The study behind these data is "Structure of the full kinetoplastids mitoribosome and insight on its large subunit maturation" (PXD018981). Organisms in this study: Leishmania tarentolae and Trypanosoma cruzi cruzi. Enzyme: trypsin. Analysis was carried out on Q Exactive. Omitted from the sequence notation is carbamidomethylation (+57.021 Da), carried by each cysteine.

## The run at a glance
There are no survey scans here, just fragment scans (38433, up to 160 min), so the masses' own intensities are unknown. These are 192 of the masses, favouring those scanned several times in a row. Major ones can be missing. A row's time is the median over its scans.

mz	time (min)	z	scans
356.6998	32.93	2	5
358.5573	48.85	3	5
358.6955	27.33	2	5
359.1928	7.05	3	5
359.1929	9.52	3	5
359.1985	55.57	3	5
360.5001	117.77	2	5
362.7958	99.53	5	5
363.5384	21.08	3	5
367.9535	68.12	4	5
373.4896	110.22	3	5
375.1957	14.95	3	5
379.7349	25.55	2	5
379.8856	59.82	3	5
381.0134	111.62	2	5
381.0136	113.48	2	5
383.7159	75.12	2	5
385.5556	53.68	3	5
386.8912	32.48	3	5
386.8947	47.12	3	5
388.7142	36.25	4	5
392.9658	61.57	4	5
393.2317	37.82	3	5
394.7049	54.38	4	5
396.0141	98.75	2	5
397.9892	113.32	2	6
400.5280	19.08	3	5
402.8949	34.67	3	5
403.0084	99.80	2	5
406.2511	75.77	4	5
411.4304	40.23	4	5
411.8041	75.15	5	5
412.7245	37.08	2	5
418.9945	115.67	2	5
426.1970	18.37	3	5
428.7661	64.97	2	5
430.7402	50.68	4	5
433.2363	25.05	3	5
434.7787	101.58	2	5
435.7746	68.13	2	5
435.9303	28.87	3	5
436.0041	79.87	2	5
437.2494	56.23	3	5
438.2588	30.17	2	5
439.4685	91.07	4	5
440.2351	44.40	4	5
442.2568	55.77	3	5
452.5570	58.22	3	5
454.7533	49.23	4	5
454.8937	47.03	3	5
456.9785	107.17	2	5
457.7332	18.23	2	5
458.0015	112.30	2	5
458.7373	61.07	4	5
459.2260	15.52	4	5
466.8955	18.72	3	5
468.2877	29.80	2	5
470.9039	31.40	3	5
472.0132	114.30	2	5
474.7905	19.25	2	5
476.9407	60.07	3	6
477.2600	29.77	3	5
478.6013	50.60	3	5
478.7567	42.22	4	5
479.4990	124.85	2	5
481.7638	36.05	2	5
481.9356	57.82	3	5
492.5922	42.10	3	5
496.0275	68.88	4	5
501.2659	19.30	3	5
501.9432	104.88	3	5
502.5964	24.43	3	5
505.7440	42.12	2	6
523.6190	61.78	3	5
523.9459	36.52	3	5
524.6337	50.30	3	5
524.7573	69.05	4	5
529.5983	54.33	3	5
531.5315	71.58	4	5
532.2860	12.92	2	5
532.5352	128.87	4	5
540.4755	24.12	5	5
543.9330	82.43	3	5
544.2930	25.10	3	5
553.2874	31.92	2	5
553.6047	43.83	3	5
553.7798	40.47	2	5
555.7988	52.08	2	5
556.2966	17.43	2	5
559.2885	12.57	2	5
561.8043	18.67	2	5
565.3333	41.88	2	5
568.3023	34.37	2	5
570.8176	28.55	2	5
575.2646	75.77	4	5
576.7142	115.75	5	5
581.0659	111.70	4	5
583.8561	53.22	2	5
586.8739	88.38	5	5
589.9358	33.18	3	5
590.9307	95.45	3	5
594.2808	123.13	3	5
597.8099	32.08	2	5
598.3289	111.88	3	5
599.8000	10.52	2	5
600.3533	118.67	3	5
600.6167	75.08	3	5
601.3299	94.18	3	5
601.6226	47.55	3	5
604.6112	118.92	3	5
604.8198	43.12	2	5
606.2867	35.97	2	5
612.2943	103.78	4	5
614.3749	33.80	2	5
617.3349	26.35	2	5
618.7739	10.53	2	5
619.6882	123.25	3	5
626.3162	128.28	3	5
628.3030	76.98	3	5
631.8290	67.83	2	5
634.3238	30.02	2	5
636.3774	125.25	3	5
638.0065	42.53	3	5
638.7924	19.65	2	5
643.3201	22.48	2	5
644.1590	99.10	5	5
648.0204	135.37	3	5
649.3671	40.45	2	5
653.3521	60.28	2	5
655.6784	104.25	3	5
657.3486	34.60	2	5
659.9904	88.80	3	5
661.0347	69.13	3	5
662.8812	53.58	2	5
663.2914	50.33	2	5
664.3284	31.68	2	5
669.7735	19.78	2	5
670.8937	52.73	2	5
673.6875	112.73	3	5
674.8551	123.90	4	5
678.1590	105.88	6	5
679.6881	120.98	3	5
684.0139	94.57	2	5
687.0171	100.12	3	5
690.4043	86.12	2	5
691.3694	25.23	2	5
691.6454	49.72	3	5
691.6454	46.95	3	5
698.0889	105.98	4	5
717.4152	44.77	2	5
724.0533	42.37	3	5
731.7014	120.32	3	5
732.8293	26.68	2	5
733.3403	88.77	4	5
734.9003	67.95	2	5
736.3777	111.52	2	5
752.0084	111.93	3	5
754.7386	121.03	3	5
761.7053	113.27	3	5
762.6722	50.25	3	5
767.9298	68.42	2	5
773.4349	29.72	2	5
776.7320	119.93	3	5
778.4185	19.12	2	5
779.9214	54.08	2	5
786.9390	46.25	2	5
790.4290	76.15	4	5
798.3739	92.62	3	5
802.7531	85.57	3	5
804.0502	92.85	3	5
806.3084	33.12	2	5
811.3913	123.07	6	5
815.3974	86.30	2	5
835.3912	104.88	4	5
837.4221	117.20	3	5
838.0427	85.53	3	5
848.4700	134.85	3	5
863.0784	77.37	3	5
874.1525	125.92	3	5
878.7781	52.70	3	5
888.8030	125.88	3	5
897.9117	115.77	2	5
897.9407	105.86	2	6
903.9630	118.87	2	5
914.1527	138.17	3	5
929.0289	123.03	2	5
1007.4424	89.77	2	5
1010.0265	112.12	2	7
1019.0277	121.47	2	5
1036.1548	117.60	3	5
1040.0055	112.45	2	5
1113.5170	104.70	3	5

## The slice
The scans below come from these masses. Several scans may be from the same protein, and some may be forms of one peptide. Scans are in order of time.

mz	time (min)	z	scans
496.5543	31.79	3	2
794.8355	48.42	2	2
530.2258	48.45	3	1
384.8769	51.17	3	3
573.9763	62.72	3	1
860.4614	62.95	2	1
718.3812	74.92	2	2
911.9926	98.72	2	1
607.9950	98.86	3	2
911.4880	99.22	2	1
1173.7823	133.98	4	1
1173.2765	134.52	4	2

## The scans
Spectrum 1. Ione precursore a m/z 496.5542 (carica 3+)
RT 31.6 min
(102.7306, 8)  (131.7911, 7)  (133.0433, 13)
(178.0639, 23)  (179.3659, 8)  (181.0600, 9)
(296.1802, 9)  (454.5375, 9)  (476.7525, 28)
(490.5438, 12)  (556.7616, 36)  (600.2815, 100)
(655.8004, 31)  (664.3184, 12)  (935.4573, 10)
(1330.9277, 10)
Leading candidate: CQSCGGSYRASVR
How sure: strong, 90%
Protein: Treble clef zinc finger domain-containing protein (C3747_2g119, A0A2V2XL05, Trypanosoma cruzi)
Peak identities:
y11(2+)	600.28
y10(2+)	556.76
y12-NH3(2+)	655.80
y9(2+)	476.75
a1	133.04
y12(2+)	664.32
parent-H2O(3+)	490.54
y9-NH3	935.46

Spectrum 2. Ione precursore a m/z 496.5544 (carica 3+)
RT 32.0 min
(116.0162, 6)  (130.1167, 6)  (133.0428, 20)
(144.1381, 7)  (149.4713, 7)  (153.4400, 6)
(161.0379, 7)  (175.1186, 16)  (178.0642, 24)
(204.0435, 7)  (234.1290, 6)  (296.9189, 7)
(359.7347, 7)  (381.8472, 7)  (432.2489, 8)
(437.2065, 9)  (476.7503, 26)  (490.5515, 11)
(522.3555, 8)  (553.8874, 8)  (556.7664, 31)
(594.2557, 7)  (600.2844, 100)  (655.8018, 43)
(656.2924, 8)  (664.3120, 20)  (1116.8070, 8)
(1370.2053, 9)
The same precursor as scan 1 and at about the same time. The peaks in common include that scan's y9(2+), y10(2+), y11(2+) and y12(2+).
Leading candidate: CQSCGGSYRASVR
How sure: very strong, 99%
Protein: Treble clef zinc finger domain-containing protein (C3747_2g119, A0A2V2XL05, Trypanosoma cruzi)
Peak identities:
y11(2+)	600.28
y12-NH3(2+)	655.80
y10(2+)	556.77
y9(2+)	476.75
a1	133.04
y12(2+)	664.31
y1	175.12
parent-H2O(3+)	490.55

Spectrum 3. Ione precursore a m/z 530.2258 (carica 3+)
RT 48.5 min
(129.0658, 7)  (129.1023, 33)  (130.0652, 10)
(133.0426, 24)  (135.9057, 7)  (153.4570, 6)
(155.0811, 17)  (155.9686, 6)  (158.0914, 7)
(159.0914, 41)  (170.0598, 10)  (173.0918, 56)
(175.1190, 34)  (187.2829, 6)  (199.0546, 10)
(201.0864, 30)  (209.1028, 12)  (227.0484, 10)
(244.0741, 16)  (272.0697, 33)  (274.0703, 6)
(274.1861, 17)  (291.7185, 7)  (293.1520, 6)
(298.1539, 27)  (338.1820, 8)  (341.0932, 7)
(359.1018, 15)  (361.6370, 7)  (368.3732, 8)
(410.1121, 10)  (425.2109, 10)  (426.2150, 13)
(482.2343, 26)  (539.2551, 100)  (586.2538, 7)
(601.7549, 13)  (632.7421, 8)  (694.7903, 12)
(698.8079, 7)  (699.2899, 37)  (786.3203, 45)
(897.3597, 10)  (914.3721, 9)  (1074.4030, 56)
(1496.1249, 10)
Leading candidate: AEWKCQSCGGSYR
How sure: very strong, 99%
Protein: Treble clef zinc finger domain-containing protein (C3747_2g119, A0A2V2XL05, Trypanosoma cruzi)
Peak identities:
y5	539.26
a2	173.09
y9	1074.40
y7	786.32
Imm-W	159.09
y6	699.29
y1	175.12
b2	201.09
y4	482.23
Imm-C(cam)	133.04
y10(2+)	601.75
y11(2+)	694.79
y8-NH3	897.36
y3	425.21
y8	914.37
y2	338.18
y1-NH3	158.09

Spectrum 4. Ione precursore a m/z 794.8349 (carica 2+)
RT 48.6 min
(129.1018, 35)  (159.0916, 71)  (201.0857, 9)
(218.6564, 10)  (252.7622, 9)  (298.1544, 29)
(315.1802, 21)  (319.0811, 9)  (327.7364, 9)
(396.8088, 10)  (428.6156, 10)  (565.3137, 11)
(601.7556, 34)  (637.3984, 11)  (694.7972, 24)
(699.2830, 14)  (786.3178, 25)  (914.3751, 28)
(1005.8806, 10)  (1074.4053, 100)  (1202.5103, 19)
Same neutral mass as scan 3, at another charge and at about the same time. The peaks in common include that scan's b2, y6, y7, y8, y9, y10(2+) and y11(2+).
Leading candidate: AEWKCQSCGGSYR
How sure: very strong, 99%
Protein: Treble clef zinc finger domain-containing protein (C3747_2g119, A0A2V2XL05, Trypanosoma cruzi)
Peak identities:
y9	1074.41
Imm-W	159.09
y10(2+)	601.76
y8	914.38
y7	786.32
y11(2+)	694.80
int(WK)	315.18
y10	1202.51
y6	699.28
b2	201.09

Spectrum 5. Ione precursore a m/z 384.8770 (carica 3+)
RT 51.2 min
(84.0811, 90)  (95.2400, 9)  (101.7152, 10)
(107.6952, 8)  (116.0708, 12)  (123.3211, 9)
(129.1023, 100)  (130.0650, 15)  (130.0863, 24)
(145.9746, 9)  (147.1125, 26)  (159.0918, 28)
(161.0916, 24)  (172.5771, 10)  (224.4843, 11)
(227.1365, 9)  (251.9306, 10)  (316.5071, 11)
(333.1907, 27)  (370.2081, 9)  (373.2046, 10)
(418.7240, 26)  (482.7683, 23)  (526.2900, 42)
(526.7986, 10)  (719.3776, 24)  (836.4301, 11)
Leading candidate: TSKFRAEWK
How sure: very strong, 99%
Protein: Treble clef zinc finger domain-containing protein (C3747_2g119, A0A2V2XL05, Trypanosoma cruzi)
Peak identities:
y1-H2O	129.10
Imm-K-NH3	84.08
y8(2+)	526.29
b3(2+)	159.09
y2	333.19
y6(2+)	418.72
y1	147.11
y1-NH3	130.09
a2	161.09
y7(2+)	482.77
y6	836.43

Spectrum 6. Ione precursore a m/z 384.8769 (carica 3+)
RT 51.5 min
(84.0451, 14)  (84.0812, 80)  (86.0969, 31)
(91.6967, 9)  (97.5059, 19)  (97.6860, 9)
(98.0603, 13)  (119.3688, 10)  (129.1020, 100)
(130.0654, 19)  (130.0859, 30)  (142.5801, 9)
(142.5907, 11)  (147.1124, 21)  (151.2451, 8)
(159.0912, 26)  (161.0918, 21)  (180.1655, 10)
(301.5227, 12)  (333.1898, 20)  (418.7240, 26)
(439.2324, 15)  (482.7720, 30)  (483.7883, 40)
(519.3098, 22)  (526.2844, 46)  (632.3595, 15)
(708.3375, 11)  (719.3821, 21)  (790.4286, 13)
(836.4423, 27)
The same precursor as scan 5 and at about the same time. Shared peaks include that scan's y1, y2, y6, y6(2+), y7(2+) and y8(2+).
Leading candidate: TSKFRAEWK
How sure: very strong, 99%
Protein: Treble clef zinc finger domain-containing protein (C3747_2g119, A0A2V2XL05, Trypanosoma cruzi)
Peak identities:
y1-H2O	129.10
Imm-K-NH3	84.08
y8(2+)	526.28
y1-NH3	130.09
y7(2+)	482.77
y6	836.44
Imm-W	159.09
y6(2+)	418.72
y1	147.11
a2	161.09
y2	333.19
Imm-E-H2O	84.05

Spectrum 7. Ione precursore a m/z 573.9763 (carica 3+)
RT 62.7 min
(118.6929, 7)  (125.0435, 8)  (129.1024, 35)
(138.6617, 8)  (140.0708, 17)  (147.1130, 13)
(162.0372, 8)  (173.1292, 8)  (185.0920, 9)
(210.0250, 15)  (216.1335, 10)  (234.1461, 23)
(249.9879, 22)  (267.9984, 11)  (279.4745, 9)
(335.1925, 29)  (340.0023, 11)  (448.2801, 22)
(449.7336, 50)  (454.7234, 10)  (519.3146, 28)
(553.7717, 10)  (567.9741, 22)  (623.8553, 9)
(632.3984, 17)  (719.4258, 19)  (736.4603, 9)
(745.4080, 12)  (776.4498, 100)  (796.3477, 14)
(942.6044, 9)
Leading candidate: ETDKKDNLGSLALTSK
How sure: very strong, 99%
Protein: Treble clef zinc finger domain-containing protein (C3747_2g119, A0A2V2XL05, Trypanosoma cruzi)
Peak identities:
y8	776.45
y1-H2O	129.10
y3	335.19
y5	519.31
y2	234.15
parent-H2O(3+)	567.97
y4	448.28
y7	719.43
y6	632.40
y1	147.11
y14(2+)	745.41
y2-H2O	216.13
y12(2+)	623.86

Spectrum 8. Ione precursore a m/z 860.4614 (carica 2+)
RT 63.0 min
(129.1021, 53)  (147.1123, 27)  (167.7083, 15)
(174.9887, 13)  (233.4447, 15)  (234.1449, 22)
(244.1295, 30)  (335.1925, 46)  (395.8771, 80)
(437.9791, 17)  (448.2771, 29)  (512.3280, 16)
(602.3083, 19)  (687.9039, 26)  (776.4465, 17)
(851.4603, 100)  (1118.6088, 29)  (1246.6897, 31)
Same neutral mass as scan 7, at another charge and at about the same time. Recurring here: that scan's y1, y2, y3, y4 and y8.
Leading candidate: ETDKKDNLGSLALTSK
How sure: very strong, 99%
Protein: Treble clef zinc finger domain-containing protein (C3747_2g119, A0A2V2XL05, Trypanosoma cruzi)
Peak identities:
parent-H2O(2+)	851.46
y1-H2O	129.10
y3	335.19
y12	1246.69
int(DK)	244.13
y4	448.28
y11	1118.61
y1	147.11
y13(2+)	687.90
y2	234.14
b5	602.31
y8	776.45

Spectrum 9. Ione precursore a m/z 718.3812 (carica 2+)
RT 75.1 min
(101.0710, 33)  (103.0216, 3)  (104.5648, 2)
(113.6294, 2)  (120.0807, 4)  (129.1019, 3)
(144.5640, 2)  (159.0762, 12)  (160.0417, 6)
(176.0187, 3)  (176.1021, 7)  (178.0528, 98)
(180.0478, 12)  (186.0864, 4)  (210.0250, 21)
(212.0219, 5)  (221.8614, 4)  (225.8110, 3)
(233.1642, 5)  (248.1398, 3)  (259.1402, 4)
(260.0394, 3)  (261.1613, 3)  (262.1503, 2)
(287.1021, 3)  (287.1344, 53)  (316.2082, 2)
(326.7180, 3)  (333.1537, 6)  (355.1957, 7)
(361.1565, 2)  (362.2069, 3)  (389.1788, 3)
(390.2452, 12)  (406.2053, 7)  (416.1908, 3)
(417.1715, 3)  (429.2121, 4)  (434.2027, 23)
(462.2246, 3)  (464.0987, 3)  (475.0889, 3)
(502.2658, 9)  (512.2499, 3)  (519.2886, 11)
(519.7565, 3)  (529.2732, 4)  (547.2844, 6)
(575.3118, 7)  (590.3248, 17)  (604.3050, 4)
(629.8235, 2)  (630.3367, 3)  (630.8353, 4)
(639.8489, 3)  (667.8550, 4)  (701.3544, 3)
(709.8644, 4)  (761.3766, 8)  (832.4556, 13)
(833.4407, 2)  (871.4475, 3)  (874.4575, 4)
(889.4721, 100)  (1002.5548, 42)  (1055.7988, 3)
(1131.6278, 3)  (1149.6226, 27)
Leading candidate: TGQFLGLEAESRK
How sure: very strong, 99%
Protein: Treble clef zinc finger domain-containing protein (C3747_2g119, A0A2V2XL05, Trypanosoma cruzi)
Peak identities:
y8	889.47
b3	287.13
y9	1002.55
Imm-Q	101.07
y10	1149.62
b4	434.20
y5	590.32
y7	832.46
y3	390.25
b2	159.08
y4	519.29
y4-NH3	502.27
y10(2+)	575.31
a4	406.21
int(GQF)	333.15
b5	547.28
int(FL-CO)	233.16
Imm-F	120.08
parent-NH3(2+)	709.86
int(GQ)	186.09
y12(2+)	667.86
a3	259.14
b6	604.31
b5-H2O	529.27
y11-NH3(2+)	630.84
y1-H2O	129.10
y6-H2O	701.35
b4-H2O	416.19
int(FL)	261.16
b4-NH3	417.17
y11-H2O(2+)	630.34

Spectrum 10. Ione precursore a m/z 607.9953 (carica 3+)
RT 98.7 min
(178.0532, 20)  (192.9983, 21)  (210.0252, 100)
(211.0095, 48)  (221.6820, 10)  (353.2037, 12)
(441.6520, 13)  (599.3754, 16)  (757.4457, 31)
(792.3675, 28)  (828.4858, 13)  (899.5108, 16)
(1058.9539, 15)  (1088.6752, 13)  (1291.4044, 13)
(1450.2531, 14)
Leading candidate: EQHQSLSLAASAPELIK
How sure: strong, 90%
Protein: Treble clef zinc finger domain-containing protein (C3747_2g119, A0A2V2XL05, Trypanosoma cruzi)
Peak identities:
y7	757.45
b7-H2O	792.37
y9	899.51
y5	599.38
y8	828.49

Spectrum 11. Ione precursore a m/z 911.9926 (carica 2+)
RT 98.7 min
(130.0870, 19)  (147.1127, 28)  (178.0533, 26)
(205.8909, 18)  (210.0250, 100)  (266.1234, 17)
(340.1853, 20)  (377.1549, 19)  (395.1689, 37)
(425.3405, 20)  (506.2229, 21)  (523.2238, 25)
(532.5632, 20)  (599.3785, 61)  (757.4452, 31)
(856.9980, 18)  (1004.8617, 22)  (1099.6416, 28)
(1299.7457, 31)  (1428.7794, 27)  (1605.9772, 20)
Leading candidate: EQHQSLSLAASAPELIK with an M+1 precursor
How sure: strong, 90%
Protein: Treble clef zinc finger domain-containing protein (C3747_2g119, A0A2V2XL05, Trypanosoma cruzi)
Peak identities:
y5	599.38
b3	395.17
y13	1299.75
y7	757.45
y11	1099.64
y1	147.11
b4	523.22
int(PEL)	340.19
y1-NH3	130.09
b3-H2O	377.15
int(QH)	266.12

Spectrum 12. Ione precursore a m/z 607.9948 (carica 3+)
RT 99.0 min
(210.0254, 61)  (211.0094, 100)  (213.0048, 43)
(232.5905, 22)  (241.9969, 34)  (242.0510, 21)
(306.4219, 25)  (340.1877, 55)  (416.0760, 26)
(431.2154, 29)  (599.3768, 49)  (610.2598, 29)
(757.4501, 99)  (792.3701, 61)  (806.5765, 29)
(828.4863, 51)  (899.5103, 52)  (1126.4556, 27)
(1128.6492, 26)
Same precursor as scan 10 and at about the same time. The peaks in common include that scan's y5, y7, y8 and y9.
Leading candidate: EQHQSLSLAASAPELIK
How sure: strong, 90%
Protein: Treble clef zinc finger domain-containing protein (C3747_2g119, A0A2V2XL05, Trypanosoma cruzi)
Peak identities:
y7	757.45
b7-H2O	792.37
int(PEL)	340.19
y9	899.51
y8	828.49
y5	599.38
b5	610.26

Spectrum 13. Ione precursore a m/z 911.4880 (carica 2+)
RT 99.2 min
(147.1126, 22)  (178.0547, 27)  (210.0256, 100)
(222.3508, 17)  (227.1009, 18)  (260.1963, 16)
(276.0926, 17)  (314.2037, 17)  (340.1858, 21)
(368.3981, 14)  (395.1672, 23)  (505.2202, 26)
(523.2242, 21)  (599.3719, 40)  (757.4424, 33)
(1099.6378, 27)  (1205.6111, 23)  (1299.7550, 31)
Leading candidate: EQHQSLSLAASAPELIK
How sure: strong, 90%
Protein: Treble clef zinc finger domain-containing protein (C3747_2g119, A0A2V2XL05, Trypanosoma cruzi)
Peak identities:
y5	599.37
y7	757.44
y13	1299.76
y11	1099.64
b4-H2O	505.22
b3	395.17
y1	147.11
b4	523.22
int(PEL)	340.19
int(PE)	227.10
y2	260.20

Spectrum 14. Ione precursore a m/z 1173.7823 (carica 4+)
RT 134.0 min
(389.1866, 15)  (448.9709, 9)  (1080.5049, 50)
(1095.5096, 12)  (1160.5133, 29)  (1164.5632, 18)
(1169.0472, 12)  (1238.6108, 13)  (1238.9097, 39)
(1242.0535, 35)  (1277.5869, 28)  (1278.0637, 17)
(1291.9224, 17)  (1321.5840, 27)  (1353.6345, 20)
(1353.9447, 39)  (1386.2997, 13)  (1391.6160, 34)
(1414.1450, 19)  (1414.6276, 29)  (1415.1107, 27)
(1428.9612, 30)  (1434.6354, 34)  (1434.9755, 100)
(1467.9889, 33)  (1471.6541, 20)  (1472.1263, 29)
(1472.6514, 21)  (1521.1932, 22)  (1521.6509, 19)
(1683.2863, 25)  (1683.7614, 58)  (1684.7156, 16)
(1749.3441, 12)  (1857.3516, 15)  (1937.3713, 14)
Leading candidate: TGMVENGQCPLHPNIVDWSAYCPSCSWRPNMEAIAEEVQR with an M+3 precursor
How sure: weak, 45%
Could also be: TGMVEN(+0.98)GQCPLHPNIVDWSAYCPSCSWRPNMEAIAEEVQR with an M+2 precursor [very weak, 5%]; TGMVENGQCPLHPN(+0.98)IVDWSAYCPSCSWRPNMEAIAEEVQR with an M+2 precursor [very weak, 5%]
Either deamidation, or the instrument picked a heavier isotope.
Protein: Treble clef zinc finger domain-containing protein (C3747_2g119, A0A2V2XL05, Trypanosoma cruzi), if the peptide is right
Peak identities, assuming the first:
y18(2+)	1080.50
y20(2+)	1242.05
y19(2+)	1160.51
b26-H2O(2+)	1472.13
y21(2+)	1277.59
y28(2+)	1683.29
y25(2+)	1521.19
b26-NH3(2+)	1472.65
y24(2+)	1471.65
y23(2+)	1414.15
b4	389.19
b20-NH3(2+)	1095.51

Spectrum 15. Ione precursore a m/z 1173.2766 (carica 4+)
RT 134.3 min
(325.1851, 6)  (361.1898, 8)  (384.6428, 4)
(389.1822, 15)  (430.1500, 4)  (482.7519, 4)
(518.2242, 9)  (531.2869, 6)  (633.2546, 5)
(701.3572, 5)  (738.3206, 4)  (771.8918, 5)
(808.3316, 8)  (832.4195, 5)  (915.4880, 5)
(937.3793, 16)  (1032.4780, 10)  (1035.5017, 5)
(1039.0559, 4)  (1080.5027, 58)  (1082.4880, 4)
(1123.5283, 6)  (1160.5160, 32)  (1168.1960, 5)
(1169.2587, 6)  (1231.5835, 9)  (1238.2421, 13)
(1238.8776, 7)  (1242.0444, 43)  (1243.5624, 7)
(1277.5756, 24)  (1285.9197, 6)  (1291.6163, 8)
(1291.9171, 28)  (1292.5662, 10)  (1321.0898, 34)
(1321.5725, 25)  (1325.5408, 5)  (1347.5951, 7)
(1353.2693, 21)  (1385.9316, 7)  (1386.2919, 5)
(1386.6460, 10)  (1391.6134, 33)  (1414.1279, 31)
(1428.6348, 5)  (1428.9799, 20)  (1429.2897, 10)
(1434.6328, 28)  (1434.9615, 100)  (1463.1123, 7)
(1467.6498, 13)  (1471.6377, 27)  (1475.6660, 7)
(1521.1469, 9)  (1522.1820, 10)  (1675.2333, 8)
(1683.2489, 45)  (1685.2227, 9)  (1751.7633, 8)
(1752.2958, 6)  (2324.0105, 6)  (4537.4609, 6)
Leading candidate: TGMVEN(+0.98)GQCPLHPNIVDWSAYCPSCSWRPNMEAIAEEVQR
How sure: moderate, 80%
Could also be: TGMVENGQCPLHPNIVDWSAYCPSCSWRPNMEAIAEEVQR with an M+1 precursor [very weak, 5%]
Either deamidation, or the instrument picked a heavier isotope.
Protein: Treble clef zinc finger domain-containing protein (C3747_2g119, A0A2V2XL05, Trypanosoma cruzi)
Peak identities, assuming the first:
y36(3+) M+1	1434.96
y18(2+)	1080.50
y28(2+)	1683.25
y20(2+)	1242.04
y22(2+)	1321.09
y35(3+)	1391.61
y19(2+)	1160.52
y23(2+)	1414.13
y36(3+)	1434.63
y24(2+)	1471.64
y21(2+)	1277.58
y34(3+)	1353.27
b4	389.18
y37(3+)	1467.65
y31(3+)	1238.24
y12	1386.65
b5	518.22
y25(2+)	1521.15
y29(2+)	1751.76
a4	361.19
y24-NH3(2+)	1463.11
y4	531.29
int(PNI)	325.19
y29(3+)	1168.20
b12	1325.54
y8	915.49
b6	633.25
y13(2+)	771.89

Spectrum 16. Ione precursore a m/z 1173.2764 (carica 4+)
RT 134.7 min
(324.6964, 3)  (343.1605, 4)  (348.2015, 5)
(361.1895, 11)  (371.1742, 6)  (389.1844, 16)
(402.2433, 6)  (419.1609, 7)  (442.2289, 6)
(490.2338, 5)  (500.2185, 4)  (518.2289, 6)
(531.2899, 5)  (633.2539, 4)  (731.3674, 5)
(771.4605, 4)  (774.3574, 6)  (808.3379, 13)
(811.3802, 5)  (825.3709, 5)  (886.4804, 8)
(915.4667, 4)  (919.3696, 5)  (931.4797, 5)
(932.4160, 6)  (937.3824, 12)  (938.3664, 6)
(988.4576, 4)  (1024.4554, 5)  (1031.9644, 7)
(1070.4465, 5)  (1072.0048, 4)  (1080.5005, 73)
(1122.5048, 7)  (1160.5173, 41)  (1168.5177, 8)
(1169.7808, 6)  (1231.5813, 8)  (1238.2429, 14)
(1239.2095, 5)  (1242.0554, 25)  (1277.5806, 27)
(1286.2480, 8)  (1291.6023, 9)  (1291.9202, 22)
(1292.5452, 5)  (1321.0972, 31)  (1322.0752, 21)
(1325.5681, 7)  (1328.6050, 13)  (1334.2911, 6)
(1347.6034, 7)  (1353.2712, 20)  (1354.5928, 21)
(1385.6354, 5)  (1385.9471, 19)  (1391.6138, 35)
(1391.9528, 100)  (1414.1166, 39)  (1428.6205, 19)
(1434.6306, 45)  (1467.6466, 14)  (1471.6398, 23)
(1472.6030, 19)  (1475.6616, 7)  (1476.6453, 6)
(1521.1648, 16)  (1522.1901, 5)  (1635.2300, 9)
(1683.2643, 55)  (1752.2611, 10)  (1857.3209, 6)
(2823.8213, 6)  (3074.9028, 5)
Leading candidate: TGMVEN(+0.98)GQCPLHPNIVDWSAYCPSCSWRPNMEAIAEEVQR
How sure: strong, 90%
Protein: Treble clef zinc finger domain-containing protein (C3747_2g119, A0A2V2XL05, Trypanosoma cruzi)
Peak identities:
y35(3+) M+1	1391.95
y18(2+)	1080.50
y28(2+)	1683.26
y36(3+)	1434.63
y19(2+)	1160.52
y23(2+)	1414.12
y35(3+)	1391.61
y22(2+)	1321.10
y21(2+)	1277.58
y20(2+)	1242.06
y24(2+)	1471.64
y34(3+)	1353.27
b26-H2O(2+)	1472.60
b4	389.18
y25(2+)	1521.16
y37(3+)	1467.65
y31(3+)	1238.24
a4	361.19
y32(3+)	1291.60
b12	1325.57
y28(3+)	1122.50
y17(2+)	1031.96
int(NIVD)	442.23
y33(3+)	1334.29
b4-H2O	371.17
b17(2+)	932.42
b5	518.23
y3	402.24
y6	731.37
a5	490.23
b15(2+)	825.37
y4	531.29
int(PLH)	348.20
y16(2+)	988.46
y18-NH3(2+)	1072.00
b5-H2O	500.22
b6	633.25

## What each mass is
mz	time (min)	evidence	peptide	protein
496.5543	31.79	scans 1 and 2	CQSCGGSYRASVR	Treble clef zinc finger domain-containing protein (A0A2V2XL05)
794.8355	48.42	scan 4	AEWKCQSCGGSYR	Treble clef zinc finger domain-containing protein (A0A2V2XL05)
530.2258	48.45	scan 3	AEWKCQSCGGSYR	Treble clef zinc finger domain-containing protein (A0A2V2XL05)
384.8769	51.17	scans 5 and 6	TSKFRAEWK	Treble clef zinc finger domain-containing protein (A0A2V2XL05)
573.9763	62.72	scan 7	ETDKKDNLGSLALTSK	Treble clef zinc finger domain-containing protein (A0A2V2XL05)
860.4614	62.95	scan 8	ETDKKDNLGSLALTSK	Treble clef zinc finger domain-containing protein (A0A2V2XL05)
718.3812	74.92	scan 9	TGQFLGLEAESRK	Treble clef zinc finger domain-containing protein (A0A2V2XL05)
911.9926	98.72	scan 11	EQHQSLSLAASAPELIK with an M+1 precursor	Treble clef zinc finger domain-containing protein (A0A2V2XL05)
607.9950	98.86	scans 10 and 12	EQHQSLSLAASAPELIK	Treble clef zinc finger domain-containing protein (A0A2V2XL05)
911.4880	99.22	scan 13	EQHQSLSLAASAPELIK	Treble clef zinc finger domain-containing protein (A0A2V2XL05)
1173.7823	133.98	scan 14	TGMVENGQCPLHPNIVDWSAYCPSCSWRPNMEAIAEEVQR with an M+3 precursor (only a guess)	Treble clef zinc finger domain-containing protein (A0A2V2XL05), if the peptide is right
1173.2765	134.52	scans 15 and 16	TGMVEN(+0.98)GQCPLHPNIVDWSAYCPSCSWRPNMEAIAEEVQR	Treble clef zinc finger domain-containing protein (A0A2V2XL05)

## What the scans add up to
- Scans 1, 2, 3, 4, 5, 6, 7, 8, 9, 10, 11, 12, 13, 15 and 16: 7 peptides of Treble clef zinc finger domain-containing protein (C3747_2g119, A0A2V2XL05, Trypanosoma cruzi). These scans cover residues 133-149, 153-187 and 190-242 of its 259 residues. Scan 14 may belong here too.